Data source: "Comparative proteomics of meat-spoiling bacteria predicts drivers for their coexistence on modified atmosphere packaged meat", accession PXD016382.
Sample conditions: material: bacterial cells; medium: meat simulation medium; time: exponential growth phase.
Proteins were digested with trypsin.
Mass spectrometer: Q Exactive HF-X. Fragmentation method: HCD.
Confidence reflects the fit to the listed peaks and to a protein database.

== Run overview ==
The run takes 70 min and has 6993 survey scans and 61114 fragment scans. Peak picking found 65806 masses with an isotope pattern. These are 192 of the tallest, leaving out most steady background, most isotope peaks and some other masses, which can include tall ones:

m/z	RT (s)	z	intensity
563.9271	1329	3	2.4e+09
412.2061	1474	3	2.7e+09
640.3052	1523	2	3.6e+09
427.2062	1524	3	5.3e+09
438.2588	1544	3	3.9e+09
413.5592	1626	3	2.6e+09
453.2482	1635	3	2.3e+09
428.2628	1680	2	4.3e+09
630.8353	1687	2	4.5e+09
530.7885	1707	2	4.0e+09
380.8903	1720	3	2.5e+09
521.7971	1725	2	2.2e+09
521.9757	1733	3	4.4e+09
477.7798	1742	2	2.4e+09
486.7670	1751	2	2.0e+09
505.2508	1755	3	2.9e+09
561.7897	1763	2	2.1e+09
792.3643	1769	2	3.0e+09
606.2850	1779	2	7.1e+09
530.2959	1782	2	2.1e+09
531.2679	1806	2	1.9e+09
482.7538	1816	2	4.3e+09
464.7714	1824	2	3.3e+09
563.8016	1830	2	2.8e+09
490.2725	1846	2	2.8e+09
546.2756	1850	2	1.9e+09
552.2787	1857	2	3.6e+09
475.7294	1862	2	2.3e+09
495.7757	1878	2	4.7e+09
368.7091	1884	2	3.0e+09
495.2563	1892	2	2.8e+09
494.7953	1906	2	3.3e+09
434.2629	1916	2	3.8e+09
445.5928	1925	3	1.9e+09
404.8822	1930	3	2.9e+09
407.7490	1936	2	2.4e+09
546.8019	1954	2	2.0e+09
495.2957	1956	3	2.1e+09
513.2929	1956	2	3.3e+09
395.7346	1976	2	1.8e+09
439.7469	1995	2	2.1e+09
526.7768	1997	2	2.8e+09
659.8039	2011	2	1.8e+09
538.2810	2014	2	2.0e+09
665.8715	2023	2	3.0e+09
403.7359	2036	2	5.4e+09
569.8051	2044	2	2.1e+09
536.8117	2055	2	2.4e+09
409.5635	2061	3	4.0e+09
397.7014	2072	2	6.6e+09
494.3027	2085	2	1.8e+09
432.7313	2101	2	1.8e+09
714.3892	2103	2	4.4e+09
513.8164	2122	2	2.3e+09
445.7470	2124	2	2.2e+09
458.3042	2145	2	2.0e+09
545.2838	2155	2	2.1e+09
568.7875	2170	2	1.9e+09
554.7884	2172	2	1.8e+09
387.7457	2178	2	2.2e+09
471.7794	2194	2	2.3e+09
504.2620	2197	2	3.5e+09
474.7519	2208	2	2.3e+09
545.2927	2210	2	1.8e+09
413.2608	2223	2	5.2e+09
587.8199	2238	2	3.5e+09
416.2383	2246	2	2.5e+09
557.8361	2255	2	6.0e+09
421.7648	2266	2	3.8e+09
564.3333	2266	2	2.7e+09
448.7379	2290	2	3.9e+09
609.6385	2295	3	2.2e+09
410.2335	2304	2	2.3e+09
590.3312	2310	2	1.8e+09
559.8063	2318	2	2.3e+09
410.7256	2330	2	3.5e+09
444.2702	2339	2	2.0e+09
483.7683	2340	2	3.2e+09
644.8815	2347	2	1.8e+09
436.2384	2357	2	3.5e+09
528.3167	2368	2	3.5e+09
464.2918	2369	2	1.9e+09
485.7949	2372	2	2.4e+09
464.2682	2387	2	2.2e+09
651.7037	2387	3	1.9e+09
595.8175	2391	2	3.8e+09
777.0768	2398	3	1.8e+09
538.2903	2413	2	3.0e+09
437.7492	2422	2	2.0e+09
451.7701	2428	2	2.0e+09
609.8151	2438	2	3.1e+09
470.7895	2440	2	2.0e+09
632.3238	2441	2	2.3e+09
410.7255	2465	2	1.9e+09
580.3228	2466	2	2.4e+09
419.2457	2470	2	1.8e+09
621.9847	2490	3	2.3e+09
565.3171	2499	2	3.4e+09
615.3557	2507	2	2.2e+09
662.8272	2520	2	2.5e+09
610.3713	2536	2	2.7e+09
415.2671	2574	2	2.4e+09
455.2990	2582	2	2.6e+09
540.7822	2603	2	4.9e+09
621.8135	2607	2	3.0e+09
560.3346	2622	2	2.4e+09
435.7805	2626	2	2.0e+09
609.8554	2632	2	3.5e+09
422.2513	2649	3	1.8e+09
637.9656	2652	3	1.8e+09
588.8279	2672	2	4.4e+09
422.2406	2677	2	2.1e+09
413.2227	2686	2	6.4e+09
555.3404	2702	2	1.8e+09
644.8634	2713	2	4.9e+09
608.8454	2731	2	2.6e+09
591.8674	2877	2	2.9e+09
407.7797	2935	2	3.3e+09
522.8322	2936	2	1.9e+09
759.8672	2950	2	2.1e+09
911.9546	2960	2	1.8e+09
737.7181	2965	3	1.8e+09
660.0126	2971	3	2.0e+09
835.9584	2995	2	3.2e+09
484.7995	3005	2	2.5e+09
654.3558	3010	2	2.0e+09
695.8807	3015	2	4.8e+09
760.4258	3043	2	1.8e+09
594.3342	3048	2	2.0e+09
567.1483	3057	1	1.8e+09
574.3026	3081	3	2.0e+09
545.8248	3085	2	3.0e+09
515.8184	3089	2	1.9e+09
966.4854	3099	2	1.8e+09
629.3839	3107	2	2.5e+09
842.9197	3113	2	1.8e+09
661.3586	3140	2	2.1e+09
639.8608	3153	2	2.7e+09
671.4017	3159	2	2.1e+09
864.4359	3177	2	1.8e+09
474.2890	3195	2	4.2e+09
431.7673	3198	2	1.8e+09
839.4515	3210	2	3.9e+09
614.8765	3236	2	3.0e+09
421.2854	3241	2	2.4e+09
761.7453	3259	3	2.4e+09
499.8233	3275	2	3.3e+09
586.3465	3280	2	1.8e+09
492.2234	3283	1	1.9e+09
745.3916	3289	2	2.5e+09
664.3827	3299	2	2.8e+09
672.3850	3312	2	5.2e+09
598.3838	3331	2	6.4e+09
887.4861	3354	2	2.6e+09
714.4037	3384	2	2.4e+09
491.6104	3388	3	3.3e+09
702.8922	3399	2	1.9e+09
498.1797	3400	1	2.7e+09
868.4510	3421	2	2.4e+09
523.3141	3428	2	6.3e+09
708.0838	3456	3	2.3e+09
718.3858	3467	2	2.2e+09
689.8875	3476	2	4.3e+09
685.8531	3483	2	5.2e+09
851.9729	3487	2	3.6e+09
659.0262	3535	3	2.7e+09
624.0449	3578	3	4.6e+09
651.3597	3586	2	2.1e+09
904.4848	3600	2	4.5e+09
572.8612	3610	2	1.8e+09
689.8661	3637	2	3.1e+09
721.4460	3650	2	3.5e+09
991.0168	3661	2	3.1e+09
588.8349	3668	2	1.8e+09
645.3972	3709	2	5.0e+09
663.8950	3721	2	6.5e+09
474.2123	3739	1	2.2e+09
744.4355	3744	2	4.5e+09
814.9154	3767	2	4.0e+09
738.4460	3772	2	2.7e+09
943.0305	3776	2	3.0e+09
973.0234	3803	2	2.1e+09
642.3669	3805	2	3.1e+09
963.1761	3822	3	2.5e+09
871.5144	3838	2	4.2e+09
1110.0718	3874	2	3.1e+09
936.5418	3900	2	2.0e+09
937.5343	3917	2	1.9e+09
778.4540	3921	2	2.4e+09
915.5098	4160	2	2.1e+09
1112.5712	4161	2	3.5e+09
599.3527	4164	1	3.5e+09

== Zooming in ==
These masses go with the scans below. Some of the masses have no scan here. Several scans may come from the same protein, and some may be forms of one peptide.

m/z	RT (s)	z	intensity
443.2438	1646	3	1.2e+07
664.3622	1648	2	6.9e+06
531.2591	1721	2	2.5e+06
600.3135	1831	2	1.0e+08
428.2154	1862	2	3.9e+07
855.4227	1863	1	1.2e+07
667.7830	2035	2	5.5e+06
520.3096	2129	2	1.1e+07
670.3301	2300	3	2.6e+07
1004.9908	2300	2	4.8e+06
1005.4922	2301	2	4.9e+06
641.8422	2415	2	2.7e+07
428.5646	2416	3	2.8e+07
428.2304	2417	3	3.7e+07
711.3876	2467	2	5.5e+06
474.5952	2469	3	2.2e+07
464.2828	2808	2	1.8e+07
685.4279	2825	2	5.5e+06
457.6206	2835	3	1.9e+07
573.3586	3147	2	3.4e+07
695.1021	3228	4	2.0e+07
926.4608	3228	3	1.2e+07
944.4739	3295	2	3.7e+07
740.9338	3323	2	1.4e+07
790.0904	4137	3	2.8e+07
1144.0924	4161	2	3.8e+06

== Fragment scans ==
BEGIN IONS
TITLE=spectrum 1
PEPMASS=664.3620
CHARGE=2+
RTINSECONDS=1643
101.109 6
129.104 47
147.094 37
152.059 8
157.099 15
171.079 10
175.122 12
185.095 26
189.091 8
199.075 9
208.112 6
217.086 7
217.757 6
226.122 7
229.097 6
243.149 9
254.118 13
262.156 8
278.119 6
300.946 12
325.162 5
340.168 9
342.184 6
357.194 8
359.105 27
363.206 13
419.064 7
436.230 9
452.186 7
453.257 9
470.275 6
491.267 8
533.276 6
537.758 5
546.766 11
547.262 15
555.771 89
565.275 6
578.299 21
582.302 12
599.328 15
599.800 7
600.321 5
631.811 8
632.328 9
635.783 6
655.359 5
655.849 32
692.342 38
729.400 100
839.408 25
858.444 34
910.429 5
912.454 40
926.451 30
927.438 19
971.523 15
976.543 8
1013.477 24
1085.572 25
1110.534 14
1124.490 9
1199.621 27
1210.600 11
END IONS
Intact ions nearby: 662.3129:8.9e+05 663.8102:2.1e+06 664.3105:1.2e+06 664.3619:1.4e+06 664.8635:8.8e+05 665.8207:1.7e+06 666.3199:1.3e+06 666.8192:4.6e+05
Peak identities:
175.122,y1 +R
533.276,y5
729.400,y7 +PV
858.444,y8 +E
971.523,y9 +L
1085.572,y10 +N
1199.621,y11 +N
600.321,y11^2
243.149,b2 +KN
357.194,b3 +N
470.275,b4 +L
599.328,b5 +E
342.184,y3-NH3
226.122,b2-NH3
340.168,b3-NH3
453.257,b4-NH3
582.302,b5-NH3
101.109,a1
655.359,prec-H2O^2
655.849,prec-NH3^2
Plausible peptides:
- KNNLEPVSSSPR, high, 99%
Probable second peptide in the scan: ESPSSFNSQTSR [z=2] - b2 217.086, y2 262.156, y3 363.206, y4 491.267, y5 578.299, y6 692.342, y7 839.408, y8 926.451, y9 1013.477, y10 1110.534

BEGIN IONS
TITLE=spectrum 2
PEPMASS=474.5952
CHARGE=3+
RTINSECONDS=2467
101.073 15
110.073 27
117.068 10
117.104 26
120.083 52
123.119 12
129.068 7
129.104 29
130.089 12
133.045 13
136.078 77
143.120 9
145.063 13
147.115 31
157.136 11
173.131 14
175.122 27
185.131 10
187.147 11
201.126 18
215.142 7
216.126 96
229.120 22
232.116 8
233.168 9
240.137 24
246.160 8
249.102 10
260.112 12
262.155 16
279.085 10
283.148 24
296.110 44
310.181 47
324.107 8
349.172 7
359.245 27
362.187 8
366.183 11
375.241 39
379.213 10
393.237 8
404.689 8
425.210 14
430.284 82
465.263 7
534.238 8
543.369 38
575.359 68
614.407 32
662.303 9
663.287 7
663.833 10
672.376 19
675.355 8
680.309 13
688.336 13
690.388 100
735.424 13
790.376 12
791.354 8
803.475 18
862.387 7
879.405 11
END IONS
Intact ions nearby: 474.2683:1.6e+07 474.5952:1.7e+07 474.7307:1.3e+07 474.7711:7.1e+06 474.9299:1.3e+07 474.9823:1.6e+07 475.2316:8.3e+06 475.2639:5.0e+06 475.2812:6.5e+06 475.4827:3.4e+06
Peak identities:
175.122,y1 +R
246.160,y2 +A
359.245,y3 +L
430.284,y4 +A
543.369,y5 +L
614.407,y6 +A
379.213,b3 +QHL
680.309,b6 +N(+0.98)GE
404.689,b7^2 +Q
879.405,b8 +A
249.102,b2-NH3
362.187,b3-NH3
534.238,b5-NH3
662.303,b6-H2O
663.287,b6-NH3
862.387,b8-NH3
101.073,a1
366.183,internal-HLN(+0.98)
110.073,immonium H
Plausible peptides:
- QHLN(+0.98)GEQALALAR, fairly high, 95%

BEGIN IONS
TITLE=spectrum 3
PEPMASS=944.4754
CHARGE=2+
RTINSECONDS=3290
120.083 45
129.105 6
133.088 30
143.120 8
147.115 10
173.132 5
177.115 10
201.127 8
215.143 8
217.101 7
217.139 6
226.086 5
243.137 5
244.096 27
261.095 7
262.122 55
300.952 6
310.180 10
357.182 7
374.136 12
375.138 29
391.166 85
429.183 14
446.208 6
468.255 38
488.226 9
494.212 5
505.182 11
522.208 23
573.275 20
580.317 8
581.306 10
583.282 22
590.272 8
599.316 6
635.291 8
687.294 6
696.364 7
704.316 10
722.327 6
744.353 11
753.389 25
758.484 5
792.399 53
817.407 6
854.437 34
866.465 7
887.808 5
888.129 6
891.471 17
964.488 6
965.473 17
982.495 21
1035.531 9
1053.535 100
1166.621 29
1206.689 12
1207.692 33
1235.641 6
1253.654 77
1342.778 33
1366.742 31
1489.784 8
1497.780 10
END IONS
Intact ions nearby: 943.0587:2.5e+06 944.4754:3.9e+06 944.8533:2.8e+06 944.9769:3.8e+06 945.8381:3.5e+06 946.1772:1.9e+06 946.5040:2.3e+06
Peak identities:
147.115,y1 +K
310.180,y2 +Y
468.255,y4 +GT
583.282,y5 +D
696.364,y6 +I
753.389,y7 +G
854.437,y8 +T
982.495,y9 +Q
1053.535,y10 +A
1166.621,y11 +I
1253.654,y12 +S
1366.742,y13 +L
1497.780,y14 +M
262.122,b2 +FN
391.166,b3 +E
522.208,b4 +M
635.291,b5 +L
722.327,b6 +S
129.105,y1-H2O
964.488,y9-H2O
965.473,y9-NH3
1035.531,y10-H2O
1235.641,y12-H2O
374.136,b3-NH3
505.182,b4-NH3
704.316,b6-H2O
817.407,b7-H2O
494.212,a4
173.132,internal-LS-CO
201.127,internal-LS
226.086,internal-NE-H2O
244.096,internal-NE
261.095,internal-EM
375.138,internal-NEM
488.226,internal-NEML
120.083,immonium F
Plausible peptides:
- FNEMLSIAQTGIDGTYK, high, 99%

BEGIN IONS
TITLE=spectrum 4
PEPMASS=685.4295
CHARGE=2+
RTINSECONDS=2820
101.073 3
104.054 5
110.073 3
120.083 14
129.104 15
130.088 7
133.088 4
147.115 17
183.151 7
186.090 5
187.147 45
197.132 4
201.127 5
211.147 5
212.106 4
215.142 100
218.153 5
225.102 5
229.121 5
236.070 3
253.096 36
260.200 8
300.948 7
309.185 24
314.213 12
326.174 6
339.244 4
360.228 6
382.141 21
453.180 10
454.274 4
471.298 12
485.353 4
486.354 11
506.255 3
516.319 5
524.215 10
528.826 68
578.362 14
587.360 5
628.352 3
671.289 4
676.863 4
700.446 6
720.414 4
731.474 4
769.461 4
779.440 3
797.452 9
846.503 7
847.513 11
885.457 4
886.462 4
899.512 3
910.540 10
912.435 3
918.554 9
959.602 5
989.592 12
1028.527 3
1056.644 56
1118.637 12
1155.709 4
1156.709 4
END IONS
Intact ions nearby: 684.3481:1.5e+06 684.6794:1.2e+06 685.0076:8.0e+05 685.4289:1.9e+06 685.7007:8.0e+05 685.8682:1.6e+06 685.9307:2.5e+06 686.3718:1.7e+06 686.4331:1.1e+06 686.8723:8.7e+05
Peak identities:
147.115,y1 +K
260.200,y2 +L
731.474,y6
846.503,y7 +D
1056.644,y9 +PL
528.826,y9^2
1155.709,y10 +V
578.362,y10^2
215.142,b2 +TL
314.213,b3 +V
129.104,y1-H2O
130.088,y1-NH3
471.298,y8-H2O^2
197.132,b2-H2O
187.147,a2
183.151,internal-PL-CO
201.127,internal-LD-CO
211.147,internal-PL
229.121,internal-LD
326.174,internal-PLD
454.274,internal-PLDK
1156.709,y10+i
Plausible peptides:
- TLVPLDKETILK, high, 99%
Probable second peptide in the scan: DHEAAFLAGVAAAK [z=2] - y2 218.153, b2 253.096, y4 360.228, b3 382.141, b4 453.180, y6 516.319, b5 524.215, y7 587.360, b6 671.289, y8 700.446, y9 847.513, b9 912.435, y10 918.554, y11 989.592, y12 1118.637

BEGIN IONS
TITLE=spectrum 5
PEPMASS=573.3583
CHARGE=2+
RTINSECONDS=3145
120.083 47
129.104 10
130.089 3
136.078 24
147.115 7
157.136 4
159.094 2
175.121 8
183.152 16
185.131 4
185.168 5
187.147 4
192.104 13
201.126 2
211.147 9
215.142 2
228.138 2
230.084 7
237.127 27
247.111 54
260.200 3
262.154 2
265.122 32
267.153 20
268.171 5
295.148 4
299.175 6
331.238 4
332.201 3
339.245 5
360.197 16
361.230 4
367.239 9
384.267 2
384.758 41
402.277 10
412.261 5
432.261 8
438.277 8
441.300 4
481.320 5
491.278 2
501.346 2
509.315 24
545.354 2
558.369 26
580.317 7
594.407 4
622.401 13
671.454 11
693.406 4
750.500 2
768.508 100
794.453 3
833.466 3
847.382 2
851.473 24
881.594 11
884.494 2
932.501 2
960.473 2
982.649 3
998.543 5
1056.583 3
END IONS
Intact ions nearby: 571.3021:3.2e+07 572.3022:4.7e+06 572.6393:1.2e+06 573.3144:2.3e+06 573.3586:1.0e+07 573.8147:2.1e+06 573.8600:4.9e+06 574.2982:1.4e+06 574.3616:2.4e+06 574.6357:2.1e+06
Peak identities:
147.115,y1 +K
260.200,y2 +I
331.238,y3 +A
402.277,y4 +A
501.346,y5 +V
558.369,y6 +G
671.454,y7 +I
768.508,y8 +P
384.758,y8^2
881.594,y9 +I
441.300,y9^2
982.649,y10 +T
265.122,b2 +YT
129.104,y1-H2O
130.089,y1-NH3
384.267,y4-H2O
247.111,b2-H2O
360.197,b3-H2O
237.127,a2
157.136,internal-AI-CO
183.152,internal-IP-CO
185.131,internal-AI
187.147,internal-TI-CO
211.147,internal-IP
215.142,internal-TI
228.138,internal-GVA
268.171,internal-PIG
299.175,internal-GVAA
367.239,internal-PIGV
438.277,internal-PIGVA
509.315,internal-PIGVAA
136.078,immonium Y
Plausible peptides:
- YTIPIGVAAIK, high, 99%
Probable second peptide in the scan: FFGTIYIER [z=2] - y1 175.121, b2 295.148, y4 580.317, y5 693.406, y6 794.453, y7 851.473, y8 998.543

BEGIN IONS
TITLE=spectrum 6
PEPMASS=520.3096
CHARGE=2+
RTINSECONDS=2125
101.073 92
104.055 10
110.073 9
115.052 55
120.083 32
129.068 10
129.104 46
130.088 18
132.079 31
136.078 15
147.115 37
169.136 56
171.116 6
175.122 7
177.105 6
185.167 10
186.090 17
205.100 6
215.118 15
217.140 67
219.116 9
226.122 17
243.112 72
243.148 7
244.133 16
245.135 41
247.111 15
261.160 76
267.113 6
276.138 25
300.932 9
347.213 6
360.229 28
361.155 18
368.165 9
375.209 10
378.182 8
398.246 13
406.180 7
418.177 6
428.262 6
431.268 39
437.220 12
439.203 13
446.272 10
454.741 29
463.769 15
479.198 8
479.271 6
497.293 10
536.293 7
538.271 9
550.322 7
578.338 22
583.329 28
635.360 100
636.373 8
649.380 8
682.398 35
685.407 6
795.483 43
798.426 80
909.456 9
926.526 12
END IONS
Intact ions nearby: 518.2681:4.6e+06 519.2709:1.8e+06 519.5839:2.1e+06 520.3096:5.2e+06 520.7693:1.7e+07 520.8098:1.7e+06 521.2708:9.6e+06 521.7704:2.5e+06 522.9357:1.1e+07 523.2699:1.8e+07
Peak identities:
147.115,y1 +K
446.272,y4 +EAV
583.329,y5 +H
682.398,y6 +V
795.483,y7 +I
398.246,y7^2
926.526,y8 +M
463.769,y8^2
245.135,b2 +LM
129.104,y1-H2O
130.088,y1-NH3
217.140,a2
437.220,internal-VHEA
479.271,internal-IVHE
104.055,immonium M
110.073,immonium H
Plausible peptides:
- LMIVHEAVK, high, 99%
Probable second peptide in the scan: GGQYGFAVNK [z=2] - b2 115.052, b3 243.112, y2 261.160, y3 360.229, b4 406.180, y4 431.268, y5 578.338, y6 635.360, y7 798.426

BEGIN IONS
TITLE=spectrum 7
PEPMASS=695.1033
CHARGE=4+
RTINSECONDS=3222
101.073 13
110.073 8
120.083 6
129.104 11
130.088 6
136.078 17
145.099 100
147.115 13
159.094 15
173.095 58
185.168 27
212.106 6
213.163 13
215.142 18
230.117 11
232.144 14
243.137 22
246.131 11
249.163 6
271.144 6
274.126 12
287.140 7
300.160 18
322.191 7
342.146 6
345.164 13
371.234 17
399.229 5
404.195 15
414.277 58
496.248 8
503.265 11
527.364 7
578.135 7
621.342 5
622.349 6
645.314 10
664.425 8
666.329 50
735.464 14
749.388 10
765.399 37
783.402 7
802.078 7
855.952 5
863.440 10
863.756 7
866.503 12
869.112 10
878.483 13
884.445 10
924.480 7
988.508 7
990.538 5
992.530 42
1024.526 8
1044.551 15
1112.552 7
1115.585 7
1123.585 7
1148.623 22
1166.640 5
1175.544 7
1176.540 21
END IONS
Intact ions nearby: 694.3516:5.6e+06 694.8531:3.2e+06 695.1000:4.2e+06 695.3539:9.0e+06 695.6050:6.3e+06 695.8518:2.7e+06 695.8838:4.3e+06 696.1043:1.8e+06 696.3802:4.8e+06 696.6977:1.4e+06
Peak identities:
147.115,y1 +K
414.277,y4 +PGL
527.364,y5 +I
664.425,y6 +H
735.464,y7 +A
866.503,y8 +M
1166.640,y10 +NW
855.952,y15^2
924.480,y16^2 +H
988.508,y17^2 +Q
1123.585,y21^2
749.388,y21^3
802.078,y23^3 +GT
869.112,y26^3 +GGS
173.095,b2 +TA
230.117,b3 +G
287.140,b4 +G
129.104,y1-H2O
130.088,y1-NH3
212.106,b3-H2O
145.099,a2
271.144,internal-AAQ
322.191,internal-AHI
101.073,immonium Q
110.073,immonium H
159.094,immonium W
Plausible peptides:
- TAGGSGTGAAAQHSQSLENWMAHIPGLK, high, 99%
Probable second peptide in the scan: LEGVNLVYVGDGR [z=2] - y2 232.144, b2 243.137, b3 300.160, b4 399.229, y4 404.195, y5 503.265, y6 666.329, y7 765.399, y8 878.483, y9 992.530, y11 1148.623

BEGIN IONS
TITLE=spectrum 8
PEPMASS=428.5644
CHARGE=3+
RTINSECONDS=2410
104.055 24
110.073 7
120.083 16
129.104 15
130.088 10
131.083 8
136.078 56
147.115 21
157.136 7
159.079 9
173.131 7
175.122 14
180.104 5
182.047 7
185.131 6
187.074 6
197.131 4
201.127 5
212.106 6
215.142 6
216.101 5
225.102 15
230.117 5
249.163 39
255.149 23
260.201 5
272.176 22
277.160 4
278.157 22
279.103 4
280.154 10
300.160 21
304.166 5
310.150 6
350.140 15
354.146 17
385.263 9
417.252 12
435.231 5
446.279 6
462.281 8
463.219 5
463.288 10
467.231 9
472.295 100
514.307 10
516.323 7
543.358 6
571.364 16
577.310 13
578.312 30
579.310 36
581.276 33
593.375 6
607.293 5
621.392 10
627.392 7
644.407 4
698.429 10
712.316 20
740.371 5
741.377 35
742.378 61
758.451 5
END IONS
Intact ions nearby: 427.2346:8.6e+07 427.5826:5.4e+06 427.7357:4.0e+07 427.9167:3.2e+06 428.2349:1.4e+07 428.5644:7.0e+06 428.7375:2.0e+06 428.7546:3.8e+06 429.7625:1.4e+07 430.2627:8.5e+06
Peak identities:
175.122,y1 +R
272.176,y2 +P
385.263,y3 +I
472.295,y4 +S
571.364,y5 +V
225.102,b2 +SH
354.146,b3 +E
467.231,b4 +I
581.276,b5 +N
712.316,b6 +M
255.149,y2-NH3
104.055,immonium M
110.073,immonium H
Plausible peptides:
- SHEINMVSIPR selected as M+1, high, 99%

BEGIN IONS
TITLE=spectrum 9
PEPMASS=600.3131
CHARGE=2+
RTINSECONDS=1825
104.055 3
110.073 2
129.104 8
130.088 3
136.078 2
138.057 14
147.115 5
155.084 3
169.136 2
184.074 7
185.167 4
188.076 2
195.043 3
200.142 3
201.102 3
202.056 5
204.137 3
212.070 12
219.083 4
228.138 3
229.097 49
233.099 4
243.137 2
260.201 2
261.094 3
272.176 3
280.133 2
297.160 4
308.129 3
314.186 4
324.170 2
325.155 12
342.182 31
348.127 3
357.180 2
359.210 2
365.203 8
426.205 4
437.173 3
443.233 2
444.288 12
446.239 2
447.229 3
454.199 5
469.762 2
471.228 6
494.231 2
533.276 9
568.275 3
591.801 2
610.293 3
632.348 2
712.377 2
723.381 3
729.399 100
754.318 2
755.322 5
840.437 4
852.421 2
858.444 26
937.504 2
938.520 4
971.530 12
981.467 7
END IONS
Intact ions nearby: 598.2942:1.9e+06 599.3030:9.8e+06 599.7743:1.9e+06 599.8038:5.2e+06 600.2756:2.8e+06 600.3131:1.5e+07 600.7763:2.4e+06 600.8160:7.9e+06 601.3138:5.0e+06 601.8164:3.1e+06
Against scan 1, the neutral mass is about 128.10 Da lighter. Shared peaks include that scan's y5, y7, y8 and y9. Shifted by that mass: that scan's b3 to 229.097 (b2 here), b4 to 342.182 (b3 here), b5 to 471.228 (b4 here).
Peak identities:
272.176,y2 +PR
359.210,y3 +S
446.239,y4 +S
533.276,y5 +S
632.348,y6 +V
729.399,y7 +P
365.203,y7^2
858.444,y8 +E
971.530,y9 +L
229.097,b2 +NN
342.182,b3 +L
471.228,b4 +E
568.275,b5 +P
712.377,y7-NH3
840.437,y8-H2O
212.070,b2-NH3
324.170,b3-H2O
325.155,b3-NH3
454.199,b4-NH3
201.102,a2
314.186,a3
443.233,a4
591.801,prec-NH3^2
200.142,internal-NL-CO
228.138,internal-NL
243.137,internal-LE
357.180,internal-NLE
Plausible peptides:
- NNLEPVSSSPR, high, 99%
Probable second peptide in the scan: AM(+15.99)EELYNEGK [z=2] - y1 147.115, y2 204.137, b2 219.083, b3 348.127, y4 447.229, y5 610.293, y6 723.381, y7 852.421, y8 981.467

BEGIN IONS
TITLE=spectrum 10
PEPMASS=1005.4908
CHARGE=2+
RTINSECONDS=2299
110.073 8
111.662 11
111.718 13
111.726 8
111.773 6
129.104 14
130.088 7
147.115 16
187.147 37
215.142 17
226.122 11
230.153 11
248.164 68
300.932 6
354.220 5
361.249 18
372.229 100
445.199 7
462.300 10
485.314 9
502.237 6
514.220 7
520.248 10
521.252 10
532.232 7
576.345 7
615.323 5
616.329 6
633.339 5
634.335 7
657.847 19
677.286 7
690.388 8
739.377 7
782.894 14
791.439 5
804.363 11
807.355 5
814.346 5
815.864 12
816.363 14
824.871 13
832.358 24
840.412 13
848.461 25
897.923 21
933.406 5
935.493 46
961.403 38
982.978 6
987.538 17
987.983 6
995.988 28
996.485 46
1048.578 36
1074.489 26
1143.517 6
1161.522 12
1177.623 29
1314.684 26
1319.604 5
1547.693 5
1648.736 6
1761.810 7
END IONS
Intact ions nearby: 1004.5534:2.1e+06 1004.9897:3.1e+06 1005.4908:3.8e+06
Peak identities:
147.115,y1 +K
248.164,y2 +T
361.249,y3 +I
462.300,y4 +T
576.345,y5 +N
690.388,y6 +N
791.439,y7 +T
848.461,y8 +G
935.493,y9 +S
1048.578,y10 +L
1177.623,y11 +E
1314.684,y12 +H
657.847,y12^2
739.377,y13^2 +Y
782.894,y14^2 +S
840.412,y15^2 +D
897.923,y16^2 +D
215.142,b2 +TI
445.199,b4 +DD
532.232,b5 +S
832.358,b7 +YH
961.403,b8 +E
1074.489,b9 +L
1161.522,b10 +S
1319.604,b12 +GT
1547.693,b14 +NN
1648.736,b15 +T
824.871,b15^2
1761.810,b16 +I
129.104,y1-H2O
130.088,y1-NH3
230.153,y2-H2O
514.220,b5-H2O
677.286,b6-H2O
814.346,b7-H2O
1143.517,b10-H2O
815.864,b15-H2O^2
816.363,b15-NH3^2
187.147,a2
804.363,a7
933.406,a8
995.988,prec-H2O^2
996.485,prec-NH3^2
110.073,immonium H
Plausible peptides:
- TIDDSYHELSGTNNTITK selected as M+1, high, 99%

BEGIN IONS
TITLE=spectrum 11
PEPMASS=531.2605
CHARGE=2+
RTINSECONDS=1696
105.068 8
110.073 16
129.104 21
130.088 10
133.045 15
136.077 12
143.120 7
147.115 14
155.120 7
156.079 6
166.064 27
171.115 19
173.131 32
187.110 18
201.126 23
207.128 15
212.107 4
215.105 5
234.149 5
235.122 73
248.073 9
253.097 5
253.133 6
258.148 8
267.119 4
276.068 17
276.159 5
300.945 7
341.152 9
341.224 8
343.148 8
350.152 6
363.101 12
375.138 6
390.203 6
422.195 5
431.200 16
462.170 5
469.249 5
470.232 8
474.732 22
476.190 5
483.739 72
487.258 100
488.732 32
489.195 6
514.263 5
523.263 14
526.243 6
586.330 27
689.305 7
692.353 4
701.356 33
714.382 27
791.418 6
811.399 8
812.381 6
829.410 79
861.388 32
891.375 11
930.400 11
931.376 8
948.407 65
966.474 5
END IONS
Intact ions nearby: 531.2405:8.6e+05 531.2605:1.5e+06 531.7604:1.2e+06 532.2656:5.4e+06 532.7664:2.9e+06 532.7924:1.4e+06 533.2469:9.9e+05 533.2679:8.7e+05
Peak identities:
147.115,y1 +K
276.159,y2 +E
390.203,y3 +N
487.258,y4 +P
586.330,y5 +V
701.356,y6 +D
861.388,y7 +C(+57.02)
431.200,y7^2
201.126,b2 +LS
476.190,b4 +C(+57.02)D
129.104,y1-H2O
130.088,y1-NH3
258.148,y2-H2O
469.249,y4-H2O
470.232,y4-NH3
422.195,y7-H2O^2
343.148,b3-H2O
173.131,a2
187.110,internal-DV-CO
212.107,internal-PN
215.105,internal-DV
248.073,internal-SC(+57.02)
276.068,internal-C(+57.02)D
341.152,internal-PNE
363.101,internal-SC(+57.02)D
375.138,internal-C(+57.02)DV
462.170,internal-SC(+57.02)DV
133.045,immonium C(cam)
Plausible peptides:
- LSC(+57.02)DVPNEK, high, 99%

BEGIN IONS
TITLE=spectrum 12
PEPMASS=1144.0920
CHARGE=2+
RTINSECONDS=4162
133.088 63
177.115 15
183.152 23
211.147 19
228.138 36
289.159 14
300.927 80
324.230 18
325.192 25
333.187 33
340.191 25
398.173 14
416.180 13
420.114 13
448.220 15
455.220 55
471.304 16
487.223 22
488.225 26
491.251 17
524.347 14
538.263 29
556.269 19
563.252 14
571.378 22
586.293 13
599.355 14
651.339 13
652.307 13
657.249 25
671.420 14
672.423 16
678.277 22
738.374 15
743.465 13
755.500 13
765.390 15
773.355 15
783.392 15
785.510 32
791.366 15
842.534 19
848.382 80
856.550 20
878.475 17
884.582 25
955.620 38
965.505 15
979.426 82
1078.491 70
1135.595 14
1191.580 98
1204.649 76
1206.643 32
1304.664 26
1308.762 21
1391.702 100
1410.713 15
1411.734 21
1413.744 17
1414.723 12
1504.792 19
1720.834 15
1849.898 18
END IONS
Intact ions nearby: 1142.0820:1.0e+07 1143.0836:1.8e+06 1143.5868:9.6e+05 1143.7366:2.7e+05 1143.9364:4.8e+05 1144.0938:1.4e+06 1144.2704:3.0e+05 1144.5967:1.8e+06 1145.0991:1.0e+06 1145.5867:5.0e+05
Peak identities:
333.187,y3 +SAR
448.220,y4 +D
563.252,y5 +D
678.277,y6 +D
791.366,y7 +I
848.382,y8 +G
979.426,y9 +M
1078.491,y10 +V
1191.580,y11 +L
1304.664,y12 +I
1391.702,y13 +S
1504.792,y14 +I
1720.834,y16 +DT
1849.898,y17 +E
228.138,b2 +IN
325.192,b3 +P
783.392,b7
1308.762,b12
773.355,y7-H2O
765.390,b7-H2O
878.475,b8-H2O
965.505,b9-H2O
1135.595,prec-NH3^2
183.152,internal-PI-CO
211.147,internal-PI
340.191,internal-PIE
455.220,internal-PIED
556.269,internal-PIEDT
Plausible peptides:
- INPIEDTISILVMGIDDDSAR, high, 99%

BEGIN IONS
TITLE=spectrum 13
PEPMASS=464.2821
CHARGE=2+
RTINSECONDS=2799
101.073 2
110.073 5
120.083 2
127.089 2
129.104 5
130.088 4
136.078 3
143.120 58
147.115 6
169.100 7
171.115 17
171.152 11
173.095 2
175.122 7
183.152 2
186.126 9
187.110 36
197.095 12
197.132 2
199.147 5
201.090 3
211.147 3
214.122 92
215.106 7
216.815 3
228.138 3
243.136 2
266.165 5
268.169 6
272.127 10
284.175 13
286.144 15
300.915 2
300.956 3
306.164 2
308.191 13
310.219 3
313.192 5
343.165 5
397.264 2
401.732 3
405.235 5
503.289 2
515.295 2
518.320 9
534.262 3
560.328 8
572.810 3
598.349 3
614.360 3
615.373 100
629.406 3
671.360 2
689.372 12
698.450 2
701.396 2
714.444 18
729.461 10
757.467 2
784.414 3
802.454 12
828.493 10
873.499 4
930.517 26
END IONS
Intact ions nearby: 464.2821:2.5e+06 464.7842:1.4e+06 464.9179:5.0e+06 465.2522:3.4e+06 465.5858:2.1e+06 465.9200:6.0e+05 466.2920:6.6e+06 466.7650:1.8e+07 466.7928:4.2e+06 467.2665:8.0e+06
Peak identities:
175.122,y1 +R
306.164,y2 +M
405.235,y3 +V
518.320,y4 +L
615.373,y5 +P
308.191,y5^2
714.444,y6 +V
828.493,y7 +N
214.122,b2 +VN
313.192,b3 +V
598.349,y5-NH3
197.095,b2-NH3
186.126,a2
183.152,internal-PL-CO
197.132,internal-VP
211.147,internal-PL
310.219,internal-VPL
Plausible peptides:
- VNVPLVMR, high, 99%

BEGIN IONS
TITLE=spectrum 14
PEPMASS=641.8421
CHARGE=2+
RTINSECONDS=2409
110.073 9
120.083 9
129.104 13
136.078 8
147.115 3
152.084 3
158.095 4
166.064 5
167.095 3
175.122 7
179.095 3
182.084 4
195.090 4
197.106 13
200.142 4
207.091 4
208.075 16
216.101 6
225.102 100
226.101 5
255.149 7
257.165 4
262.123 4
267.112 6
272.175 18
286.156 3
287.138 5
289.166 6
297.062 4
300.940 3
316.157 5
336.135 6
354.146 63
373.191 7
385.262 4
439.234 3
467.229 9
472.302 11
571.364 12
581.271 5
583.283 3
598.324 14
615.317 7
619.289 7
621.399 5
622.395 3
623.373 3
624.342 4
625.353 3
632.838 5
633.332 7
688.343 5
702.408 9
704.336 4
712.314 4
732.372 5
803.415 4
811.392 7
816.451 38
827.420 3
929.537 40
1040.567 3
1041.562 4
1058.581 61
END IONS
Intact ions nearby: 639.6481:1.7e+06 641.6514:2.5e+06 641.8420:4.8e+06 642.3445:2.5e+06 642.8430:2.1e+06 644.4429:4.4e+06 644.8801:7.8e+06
Peak identities:
175.122,y1 +R
272.175,y2 +P
385.262,y3 +I
571.364,y5 +VS
702.408,y6 +M
816.451,y7 +N
929.537,y8 +I
1058.581,y9 +E
598.324,y10^2 +H
225.102,b2 +SH
354.146,b3 +E
467.229,b4 +I
581.271,b5 +N
712.314,b6 +M
811.392,b7 +V
158.095,y1-NH3
255.149,y2-NH3
1040.567,y9-H2O
1041.562,y9-NH3
207.091,b2-H2O
336.135,b3-H2O
197.106,a2
439.234,a4
632.838,prec-H2O^2
633.332,prec-NH3^2
267.112,internal-HE
110.073,immonium H
Plausible peptides:
- SHEINMVSIPR, high, 99%

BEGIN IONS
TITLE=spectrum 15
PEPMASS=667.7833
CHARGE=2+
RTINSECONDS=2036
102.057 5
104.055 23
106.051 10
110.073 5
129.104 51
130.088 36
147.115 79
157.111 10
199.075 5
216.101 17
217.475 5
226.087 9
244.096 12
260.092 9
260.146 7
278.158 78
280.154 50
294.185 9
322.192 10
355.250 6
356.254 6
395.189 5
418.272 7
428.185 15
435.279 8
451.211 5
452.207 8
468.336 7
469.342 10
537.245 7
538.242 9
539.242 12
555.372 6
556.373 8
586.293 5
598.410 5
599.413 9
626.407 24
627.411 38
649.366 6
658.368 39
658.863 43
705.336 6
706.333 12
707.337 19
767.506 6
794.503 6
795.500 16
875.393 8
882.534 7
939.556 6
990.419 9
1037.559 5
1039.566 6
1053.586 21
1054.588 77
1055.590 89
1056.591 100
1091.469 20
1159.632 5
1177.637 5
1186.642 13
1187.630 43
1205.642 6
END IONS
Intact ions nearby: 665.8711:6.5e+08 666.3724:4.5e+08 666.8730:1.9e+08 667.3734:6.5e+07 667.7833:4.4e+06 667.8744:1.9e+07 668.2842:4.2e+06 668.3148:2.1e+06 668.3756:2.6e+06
Peak identities:
147.115,y1 +K
294.185,y2 +F
586.293,y4 +YE
875.393,y7 +SSD
990.419,y8 +D
1091.469,y9 +T
244.096,b2 +NE
129.104,y1-H2O
130.088,y1-NH3
226.087,b2-H2O
216.101,a2
102.057,immonium E
Plausible peptides:
- NETDSSDYEFK, high, 99%

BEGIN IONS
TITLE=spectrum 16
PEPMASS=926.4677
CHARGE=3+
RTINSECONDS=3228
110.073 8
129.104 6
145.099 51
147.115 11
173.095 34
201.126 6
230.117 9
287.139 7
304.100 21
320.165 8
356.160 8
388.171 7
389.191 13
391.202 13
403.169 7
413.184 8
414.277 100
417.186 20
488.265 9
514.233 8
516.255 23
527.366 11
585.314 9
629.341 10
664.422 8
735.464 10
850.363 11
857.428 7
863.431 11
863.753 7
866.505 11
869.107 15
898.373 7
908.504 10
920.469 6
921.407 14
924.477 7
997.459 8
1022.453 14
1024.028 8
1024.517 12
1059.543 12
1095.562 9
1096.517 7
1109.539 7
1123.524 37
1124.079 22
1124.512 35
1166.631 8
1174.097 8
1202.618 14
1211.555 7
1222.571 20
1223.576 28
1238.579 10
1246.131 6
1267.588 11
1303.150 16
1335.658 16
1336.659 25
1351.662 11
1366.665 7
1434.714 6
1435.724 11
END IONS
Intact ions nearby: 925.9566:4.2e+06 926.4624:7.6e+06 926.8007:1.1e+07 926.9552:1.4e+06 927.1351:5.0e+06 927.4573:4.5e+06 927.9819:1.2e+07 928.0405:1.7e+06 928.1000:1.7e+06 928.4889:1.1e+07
Same neutral mass as scan 7, at another charge and at about the same time. Shared peaks include that scan's y4, y5, y6, y7, y8, y10, y16^2 and y26^3.
Peak identities:
147.115,y1 +K
414.277,y4 +PGL
527.366,y5 +I
664.422,y6 +H
735.464,y7 +A
866.505,y8 +M
1166.631,y10 +NW
924.477,y16^2
1024.028,y18^2 +AQ
1059.543,y19^2 +A
1174.097,y22^2 +TGA
1202.618,y23^2 +G
1246.131,y24^2 +S
1303.150,y26^2 +GG
869.107,y26^3
173.095,b2 +TA
230.117,b3 +G
287.139,b4 +G
129.104,y1-H2O
356.160,b5-H2O
413.184,b6-H2O
514.233,b7-H2O
1222.571,b25-NH3^2
145.099,a2
920.469,prec-H2O^3
201.126,internal-SL
110.073,immonium H
Plausible peptides:
- TAGGSGTGAAAQHSQSLENWMAHIPGLK, high, 99%
Probable second peptide in the scan: GMDIVIVTTANTDEESR [z=2] - b3 304.100, y3 391.202, b4 417.186, b5 516.255, b6 629.341, y7 850.363, y8 921.407, y9 1022.453, y12 1335.658

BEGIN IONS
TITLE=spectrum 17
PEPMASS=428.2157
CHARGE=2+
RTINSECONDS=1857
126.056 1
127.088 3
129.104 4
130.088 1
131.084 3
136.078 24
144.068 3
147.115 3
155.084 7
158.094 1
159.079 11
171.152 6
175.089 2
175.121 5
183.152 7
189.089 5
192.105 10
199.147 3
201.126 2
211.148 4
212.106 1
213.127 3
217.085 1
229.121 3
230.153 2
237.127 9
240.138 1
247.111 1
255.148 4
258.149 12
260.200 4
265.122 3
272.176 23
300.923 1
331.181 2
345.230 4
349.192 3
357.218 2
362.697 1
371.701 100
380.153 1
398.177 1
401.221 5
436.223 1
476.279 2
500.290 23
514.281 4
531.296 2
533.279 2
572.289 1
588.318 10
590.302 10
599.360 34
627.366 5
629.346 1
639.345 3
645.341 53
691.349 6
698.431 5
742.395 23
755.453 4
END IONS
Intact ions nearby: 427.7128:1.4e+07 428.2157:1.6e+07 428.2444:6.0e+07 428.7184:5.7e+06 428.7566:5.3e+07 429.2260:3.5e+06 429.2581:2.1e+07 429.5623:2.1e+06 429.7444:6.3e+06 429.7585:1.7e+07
Peak identities:
147.115,y1 +K
260.200,y2 +I
476.279,y4 +TD
639.345,y5 +Y
217.085,b2 +DT
380.153,b3 +Y
129.104,y1-H2O
130.088,y1-NH3
357.218,y3-H2O
189.089,a2
136.078,immonium Y
Plausible peptides:
- DTYTDIK, fairly high, 90%
Probable second peptide in the scan: TGVVVEPR [z=2] - b2 159.079, y1 175.121, b3 258.149, y2 272.176, y3 401.221, y4 500.290, y5 599.360, y6 698.431, y7 755.453

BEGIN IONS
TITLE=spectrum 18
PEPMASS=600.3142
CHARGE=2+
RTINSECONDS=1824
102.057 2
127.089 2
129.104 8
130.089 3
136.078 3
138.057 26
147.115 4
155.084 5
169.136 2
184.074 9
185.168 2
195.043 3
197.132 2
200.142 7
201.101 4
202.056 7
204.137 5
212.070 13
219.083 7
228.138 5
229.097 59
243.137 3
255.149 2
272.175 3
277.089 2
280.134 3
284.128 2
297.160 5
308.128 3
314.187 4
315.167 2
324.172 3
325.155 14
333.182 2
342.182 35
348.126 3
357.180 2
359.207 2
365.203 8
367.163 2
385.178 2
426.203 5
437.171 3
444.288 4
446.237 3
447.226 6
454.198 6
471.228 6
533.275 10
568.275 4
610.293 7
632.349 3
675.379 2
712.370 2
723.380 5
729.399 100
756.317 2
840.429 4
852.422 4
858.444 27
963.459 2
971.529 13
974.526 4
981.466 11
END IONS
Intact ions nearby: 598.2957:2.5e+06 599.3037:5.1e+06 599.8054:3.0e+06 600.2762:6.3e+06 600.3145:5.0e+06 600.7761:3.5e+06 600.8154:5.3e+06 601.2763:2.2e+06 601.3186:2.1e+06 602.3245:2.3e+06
Same precursor as scan 9 and at about the same time. Shared peaks include that scan's y3, y4, y5, y6, y7, y7^2, y8 and y9.
Peak identities:
272.175,y2 +PR
359.207,y3 +S
446.237,y4 +S
533.275,y5 +S
632.349,y6 +V
729.399,y7 +P
365.203,y7^2
858.444,y8 +E
971.529,y9 +L
229.097,b2 +NN
342.182,b3 +L
471.228,b4 +E
568.275,b5 +P
255.149,y2-NH3
712.370,y7-NH3
840.429,y8-H2O
212.070,b2-NH3
324.172,b3-H2O
325.155,b3-NH3
454.198,b4-NH3
201.101,a2
314.187,a3
169.136,internal-PV-CO
197.132,internal-PV
200.142,internal-NL-CO
228.138,internal-NL
243.137,internal-LE
357.180,internal-NLE
102.057,immonium E
Plausible peptides:
- NNLEPVSSSPR, high, 99%
Probable second peptide in the scan: AM(+15.99)EELYNEGK [z=2] - y1 147.115, y2 204.137, b2 219.083, y3 333.182, b3 348.126, y4 447.226, y5 610.293, y6 723.380, y7 852.422, y8 981.466

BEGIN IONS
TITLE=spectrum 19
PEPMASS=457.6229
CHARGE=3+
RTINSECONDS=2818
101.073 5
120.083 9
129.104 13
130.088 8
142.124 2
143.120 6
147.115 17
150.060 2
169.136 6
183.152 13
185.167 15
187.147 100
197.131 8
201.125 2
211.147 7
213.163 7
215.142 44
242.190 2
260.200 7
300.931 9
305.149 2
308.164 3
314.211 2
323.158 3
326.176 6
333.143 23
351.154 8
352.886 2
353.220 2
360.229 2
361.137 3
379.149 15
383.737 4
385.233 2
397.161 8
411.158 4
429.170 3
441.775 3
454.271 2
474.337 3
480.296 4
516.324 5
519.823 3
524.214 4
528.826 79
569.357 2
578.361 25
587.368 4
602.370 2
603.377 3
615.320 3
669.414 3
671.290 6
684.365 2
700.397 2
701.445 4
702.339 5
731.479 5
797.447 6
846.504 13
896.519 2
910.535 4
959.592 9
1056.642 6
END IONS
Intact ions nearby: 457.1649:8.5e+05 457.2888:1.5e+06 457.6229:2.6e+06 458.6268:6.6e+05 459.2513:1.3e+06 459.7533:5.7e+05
Peak identities:
147.115,y1 +K
260.200,y2 +L
187.147,y3^2 +I
474.337,y4 +T
603.377,y5 +E
731.479,y6 +K
846.504,y7 +D
959.592,y8 +L
480.296,y8^2
1056.642,y9 +P
528.826,y9^2
352.886,y9^3
578.361,y10^2 +V
215.142,b2 +TL
314.211,b3 +V
896.519,b8
129.104,y1-H2O
130.088,y1-NH3
242.190,y2-H2O
519.823,y9-H2O^2
569.357,y10-H2O^2
197.131,b2-H2O
183.152,internal-PL-CO
185.167,internal-LV-CO
211.147,internal-PL
213.163,internal-LV
326.176,internal-PLD
454.271,internal-PLDK
684.365,internal-PLDKET
353.220,y9^3+i
Plausible peptides:
- TLVPLDKETILK selected as M+1, high, 99%

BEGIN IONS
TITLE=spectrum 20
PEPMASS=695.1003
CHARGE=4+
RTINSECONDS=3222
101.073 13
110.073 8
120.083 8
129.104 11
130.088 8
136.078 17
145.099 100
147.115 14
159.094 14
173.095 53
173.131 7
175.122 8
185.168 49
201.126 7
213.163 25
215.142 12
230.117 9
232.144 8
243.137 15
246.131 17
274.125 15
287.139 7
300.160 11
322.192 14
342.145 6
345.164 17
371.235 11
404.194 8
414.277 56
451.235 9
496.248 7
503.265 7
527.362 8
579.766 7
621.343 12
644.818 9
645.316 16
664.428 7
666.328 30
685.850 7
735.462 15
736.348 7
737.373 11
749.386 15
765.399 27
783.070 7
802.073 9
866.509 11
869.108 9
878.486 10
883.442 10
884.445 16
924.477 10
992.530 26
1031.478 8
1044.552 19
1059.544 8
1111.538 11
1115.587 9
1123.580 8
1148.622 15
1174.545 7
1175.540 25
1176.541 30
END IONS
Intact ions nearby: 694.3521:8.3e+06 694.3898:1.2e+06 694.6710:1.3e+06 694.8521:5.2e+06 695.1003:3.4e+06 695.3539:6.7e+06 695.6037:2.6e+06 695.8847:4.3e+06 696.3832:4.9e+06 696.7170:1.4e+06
Same neutral mass as scan 16, in a different charge state and at about the same time. Recurring here: that scan's y4, y5, y6, y7, y8, y16^2, y19^2 and y26^3.
Peak identities:
147.115,y1 +K
414.277,y4 +PGL
527.362,y5 +I
664.428,y6 +H
735.462,y7 +A
866.509,y8 +M
924.477,y16^2
1059.544,y19^2 +AAQ
1123.580,y21^2 +GA
749.386,y21^3
783.070,y22^3 +T
802.073,y23^3 +G
869.108,y26^3 +GGS
173.095,b2 +TA
230.117,b3 +G
287.139,b4 +G
129.104,y1-H2O
130.088,y1-NH3
145.099,a2
322.192,internal-AHI
101.073,immonium Q
110.073,immonium H
159.094,immonium W
Plausible peptides:
- TAGGSGTGAAAQHSQSLENWMAHIPGLK, fairly high, 90%
Probable second peptide in the scan: LEGVNLVYVGDGR [z=2] - y1 175.122, y2 232.144, b2 243.137, b3 300.160, y4 404.194, y5 503.265, y6 666.328, y7 765.399, y8 878.486, y9 992.530, y11 1148.622

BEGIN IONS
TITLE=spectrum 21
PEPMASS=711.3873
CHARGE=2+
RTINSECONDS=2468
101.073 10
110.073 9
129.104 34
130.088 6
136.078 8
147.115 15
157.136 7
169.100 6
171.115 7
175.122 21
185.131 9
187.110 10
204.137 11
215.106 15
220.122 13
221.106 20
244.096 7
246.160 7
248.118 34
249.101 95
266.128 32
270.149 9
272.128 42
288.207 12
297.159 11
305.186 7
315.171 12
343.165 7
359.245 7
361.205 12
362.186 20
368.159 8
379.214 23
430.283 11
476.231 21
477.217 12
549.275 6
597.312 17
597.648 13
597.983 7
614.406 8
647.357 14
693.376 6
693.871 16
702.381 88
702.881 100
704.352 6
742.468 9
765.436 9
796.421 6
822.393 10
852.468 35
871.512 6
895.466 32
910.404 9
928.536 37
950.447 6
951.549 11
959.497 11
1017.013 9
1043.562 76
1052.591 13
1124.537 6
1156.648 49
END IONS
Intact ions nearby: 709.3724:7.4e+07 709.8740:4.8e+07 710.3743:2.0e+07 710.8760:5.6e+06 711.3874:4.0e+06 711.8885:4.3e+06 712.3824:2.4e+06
The same neutral mass as scan 2, in a different charge state and at about the same time. The peaks in common include scan 2's b3, y1, y2, y3, y4 and y6.
Peak identities:
175.122,y1 +R
246.160,y2 +A
359.245,y3 +L
430.283,y4 +A
614.406,y6 +AL
742.468,y7 +Q
871.512,y8 +E
928.536,y9 +G
1043.562,y10 +N(+0.98)
1156.648,y11 +L
647.357,y12^2 +H
266.128,b2 +QH
379.214,b3 +L
248.118,b2-H2O
249.101,b2-NH3
361.205,b3-H2O
362.186,b3-NH3
476.231,b4-H2O
477.217,b4-NH3
101.073,a1
702.381,prec-H2O^2
702.881,prec-NH3^2
157.136,internal-AL-CO
185.131,internal-AL
110.073,immonium H
Plausible peptides:
- QHLN(+0.98)GEQALALAR, high, 99%

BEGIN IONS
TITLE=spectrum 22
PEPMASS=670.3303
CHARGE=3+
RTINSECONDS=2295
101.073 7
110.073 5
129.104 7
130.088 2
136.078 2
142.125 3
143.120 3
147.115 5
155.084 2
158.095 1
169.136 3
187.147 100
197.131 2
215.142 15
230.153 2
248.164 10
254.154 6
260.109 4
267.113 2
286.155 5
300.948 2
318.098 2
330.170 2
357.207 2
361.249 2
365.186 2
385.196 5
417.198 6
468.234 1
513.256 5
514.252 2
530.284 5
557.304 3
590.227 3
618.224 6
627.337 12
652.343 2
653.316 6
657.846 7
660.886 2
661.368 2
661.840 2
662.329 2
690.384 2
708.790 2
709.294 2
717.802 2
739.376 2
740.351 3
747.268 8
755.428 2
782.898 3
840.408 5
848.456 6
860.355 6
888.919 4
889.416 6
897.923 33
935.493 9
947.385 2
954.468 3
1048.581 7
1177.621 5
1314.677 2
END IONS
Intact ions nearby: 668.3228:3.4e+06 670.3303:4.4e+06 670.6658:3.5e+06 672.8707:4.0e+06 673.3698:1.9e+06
Peak identities:
147.115,y1 +K
248.164,y2 +T
361.249,y3 +I
690.384,y6 +NNT
848.456,y8 +GT
935.493,y9 +S
1048.581,y10 +L
1177.621,y11 +E
1314.677,y12 +H
657.846,y12^2
739.376,y13^2 +Y
782.898,y14^2 +S
840.408,y15^2 +D
897.923,y16^2 +D
954.468,y17^2 +I
215.142,b2 +TI
330.170,b3 +D
129.104,y1-H2O
130.088,y1-NH3
230.153,y2-H2O
888.919,y16-H2O^2
889.416,y16-NH3^2
197.131,b2-H2O
187.147,a2
267.113,internal-HE
318.098,internal-DDS
110.073,immonium H
136.078,immonium Y
Plausible peptides:
- TIDDSYHELSGTNNTITK, high, 99%

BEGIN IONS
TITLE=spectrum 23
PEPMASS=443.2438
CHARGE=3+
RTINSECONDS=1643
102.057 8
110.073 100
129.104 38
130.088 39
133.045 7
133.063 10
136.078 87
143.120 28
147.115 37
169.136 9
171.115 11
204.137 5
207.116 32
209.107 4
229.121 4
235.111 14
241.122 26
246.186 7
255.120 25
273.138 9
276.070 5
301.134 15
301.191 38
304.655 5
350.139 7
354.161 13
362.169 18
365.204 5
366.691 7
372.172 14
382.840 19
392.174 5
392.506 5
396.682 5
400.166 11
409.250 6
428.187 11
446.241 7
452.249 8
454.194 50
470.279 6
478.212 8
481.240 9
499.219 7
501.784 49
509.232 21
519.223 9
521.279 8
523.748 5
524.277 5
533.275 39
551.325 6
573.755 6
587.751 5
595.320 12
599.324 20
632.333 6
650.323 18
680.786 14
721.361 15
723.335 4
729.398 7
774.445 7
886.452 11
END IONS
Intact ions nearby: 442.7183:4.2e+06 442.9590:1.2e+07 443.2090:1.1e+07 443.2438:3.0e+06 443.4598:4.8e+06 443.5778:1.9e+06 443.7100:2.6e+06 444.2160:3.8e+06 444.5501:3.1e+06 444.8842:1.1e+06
Same neutral mass as scan 1, in a different charge state and at about the same time. Shared peaks include scan 1's b4, b5, y5 and y7.
Peak identities:
446.241,y4
533.275,y5 +S
729.398,y7 +PV
365.204,y7^2
470.279,b4
599.324,b5 +E
102.057,immonium E
Plausible peptides:
- KNNLEPVSSSPR, fairly high, 90%

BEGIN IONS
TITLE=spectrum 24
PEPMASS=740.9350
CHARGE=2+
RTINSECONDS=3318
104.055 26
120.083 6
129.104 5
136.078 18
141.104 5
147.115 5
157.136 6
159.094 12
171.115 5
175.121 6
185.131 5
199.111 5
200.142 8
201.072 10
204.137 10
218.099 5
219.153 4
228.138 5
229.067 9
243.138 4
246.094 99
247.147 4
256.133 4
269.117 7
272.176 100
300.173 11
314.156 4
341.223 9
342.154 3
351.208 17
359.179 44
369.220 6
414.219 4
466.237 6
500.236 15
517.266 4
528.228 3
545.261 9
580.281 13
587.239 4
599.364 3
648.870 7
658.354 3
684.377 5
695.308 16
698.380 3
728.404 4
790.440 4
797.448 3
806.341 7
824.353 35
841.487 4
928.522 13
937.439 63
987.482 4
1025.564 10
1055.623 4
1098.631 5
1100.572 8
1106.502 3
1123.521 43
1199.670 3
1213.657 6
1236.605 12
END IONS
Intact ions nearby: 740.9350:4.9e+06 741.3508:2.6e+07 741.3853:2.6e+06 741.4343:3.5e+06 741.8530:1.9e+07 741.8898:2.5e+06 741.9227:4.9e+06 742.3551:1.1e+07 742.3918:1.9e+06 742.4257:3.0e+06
Peak identities:
175.121,y1 +R
272.176,y2 +P
599.364,y5 +VID
728.404,y6 +E
841.487,y7 +L
928.522,y8 +S
1098.631,y10 +GI
1199.670,y11 +T
648.870,y12^2 +P
185.131,b2 +LA
157.136,a2
Plausible peptides:
- LAPTGISLEVIDPR, high, 99%
Probable second peptide in the scan: MNLWLEDNDFGK [z=2] - y1 147.115, y2 204.137, b2 246.094, y3 351.208, b3 359.179, y4 466.237, b4 545.261, y5 580.281, y6 695.308, y7 824.353, y8 937.439, y9 1123.521, y10 1236.605

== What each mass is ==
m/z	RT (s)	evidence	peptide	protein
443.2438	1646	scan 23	KNNLEPVSSSPR	Cell envelope-related function transcriptional attenuator common domain-containing protein (A0A5F0MH90)
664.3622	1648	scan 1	KNNLEPVSSSPR	Cell envelope-related function transcriptional attenuator common domain-containing protein (A0A5F0MH90)
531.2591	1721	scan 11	LSC(+57.02)DVPNEK	Alpha-ketoacid dehydrogenase subunit beta (A0A2R7ZVS2)
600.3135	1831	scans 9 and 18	NNLEPVSSSPR	Cell envelope-related function transcriptional attenuator common domain-containing protein (A0A5F0MH90)
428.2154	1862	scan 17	DTYTDIK	Cell envelope-related function transcriptional attenuator common domain-containing protein (A0A5F0MH90)
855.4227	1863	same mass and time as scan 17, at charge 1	DTYTDIK	Cell envelope-related function transcriptional attenuator common domain-containing protein (A0A5F0MH90)
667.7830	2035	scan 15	NETDSSDYEFK	Cell envelope-related function transcriptional attenuator common domain-containing protein (A0A5F0MH90)
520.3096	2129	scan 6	LMIVHEAVK	Alpha-ketoacid dehydrogenase subunit beta (A0A2R7ZVS2)
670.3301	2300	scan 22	TIDDSYHELSGTNNTITK	Cell envelope-related function transcriptional attenuator common domain-containing protein (A0A5F0MH90)
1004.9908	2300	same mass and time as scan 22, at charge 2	TIDDSYHELSGTNNTITK	Cell envelope-related function transcriptional attenuator common domain-containing protein (A0A5F0MH90)
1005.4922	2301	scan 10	TIDDSYHELSGTNNTITK selected as M+1	Cell envelope-related function transcriptional attenuator common domain-containing protein (A0A5F0MH90)
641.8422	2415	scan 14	SHEINMVSIPR	Cell envelope-related function transcriptional attenuator common domain-containing protein (A0A5F0MH90)
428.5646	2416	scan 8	SHEINMVSIPR selected as M+1	Cell envelope-related function transcriptional attenuator common domain-containing protein (A0A5F0MH90)
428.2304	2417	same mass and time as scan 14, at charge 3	SHEINMVSIPR	Cell envelope-related function transcriptional attenuator common domain-containing protein (A0A5F0MH90)
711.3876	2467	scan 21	QHLN(+0.98)GEQALALAR	Cell envelope-related function transcriptional attenuator common domain-containing protein (A0A5F0MH90)
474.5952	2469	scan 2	QHLN(+0.98)GEQALALAR	Cell envelope-related function transcriptional attenuator common domain-containing protein (A0A5F0MH90)
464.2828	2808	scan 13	VNVPLVMR	Alpha-ketoacid dehydrogenase subunit beta (A0A2R7ZVS2)
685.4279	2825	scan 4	TLVPLDKETILK	Alpha-ketoacid dehydrogenase subunit beta (A0A2R7ZVS2)
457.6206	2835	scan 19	TLVPLDKETILK selected as M+1	Alpha-ketoacid dehydrogenase subunit beta (A0A2R7ZVS2)
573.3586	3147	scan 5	YTIPIGVAAIK	Alpha-ketoacid dehydrogenase subunit beta (A0A2R7ZVS2)
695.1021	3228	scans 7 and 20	TAGGSGTGAAAQHSQSLENWMAHIPGLK	Alpha-ketoacid dehydrogenase subunit beta (A0A2R7ZVS2)
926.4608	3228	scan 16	TAGGSGTGAAAQHSQSLENWMAHIPGLK	Alpha-ketoacid dehydrogenase subunit beta (A0A2R7ZVS2)
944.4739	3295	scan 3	FNEMLSIAQTGIDGTYK	Cell envelope-related function transcriptional attenuator common domain-containing protein (A0A5F0MH90)
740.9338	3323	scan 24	LAPTGISLEVIDPR	Alpha-ketoacid dehydrogenase subunit beta (A0A2R7ZVS2)
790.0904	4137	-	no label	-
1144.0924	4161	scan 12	INPIEDTISILVMGIDDDSAR	Cell envelope-related function transcriptional attenuator common domain-containing protein (A0A5F0MH90)

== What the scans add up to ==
- Scans 1, 2, 3, 8, 9, 10, 12, 14, 15, 17, 18, 21, 22 and 23: 9 peptides of Cell envelope-related function transcriptional attenuator common domain-containing protein (CKN69_00300, A0A5F0MH90). These scans cover residues 5-16, 54-71, 78-98, 117-134, 215-227, 278-294 and 337-347 of its 370 residues.
- Scans 4, 5, 6, 7, 11, 13, 16, 19, 20 and 24: 7 peptides of Alpha-ketoacid dehydrogenase subunit beta (CKN69_08865, A0A2R7ZVS2). These scans cover residues 109-144, 179-198, 223-248 and 256-264 of its 329 residues.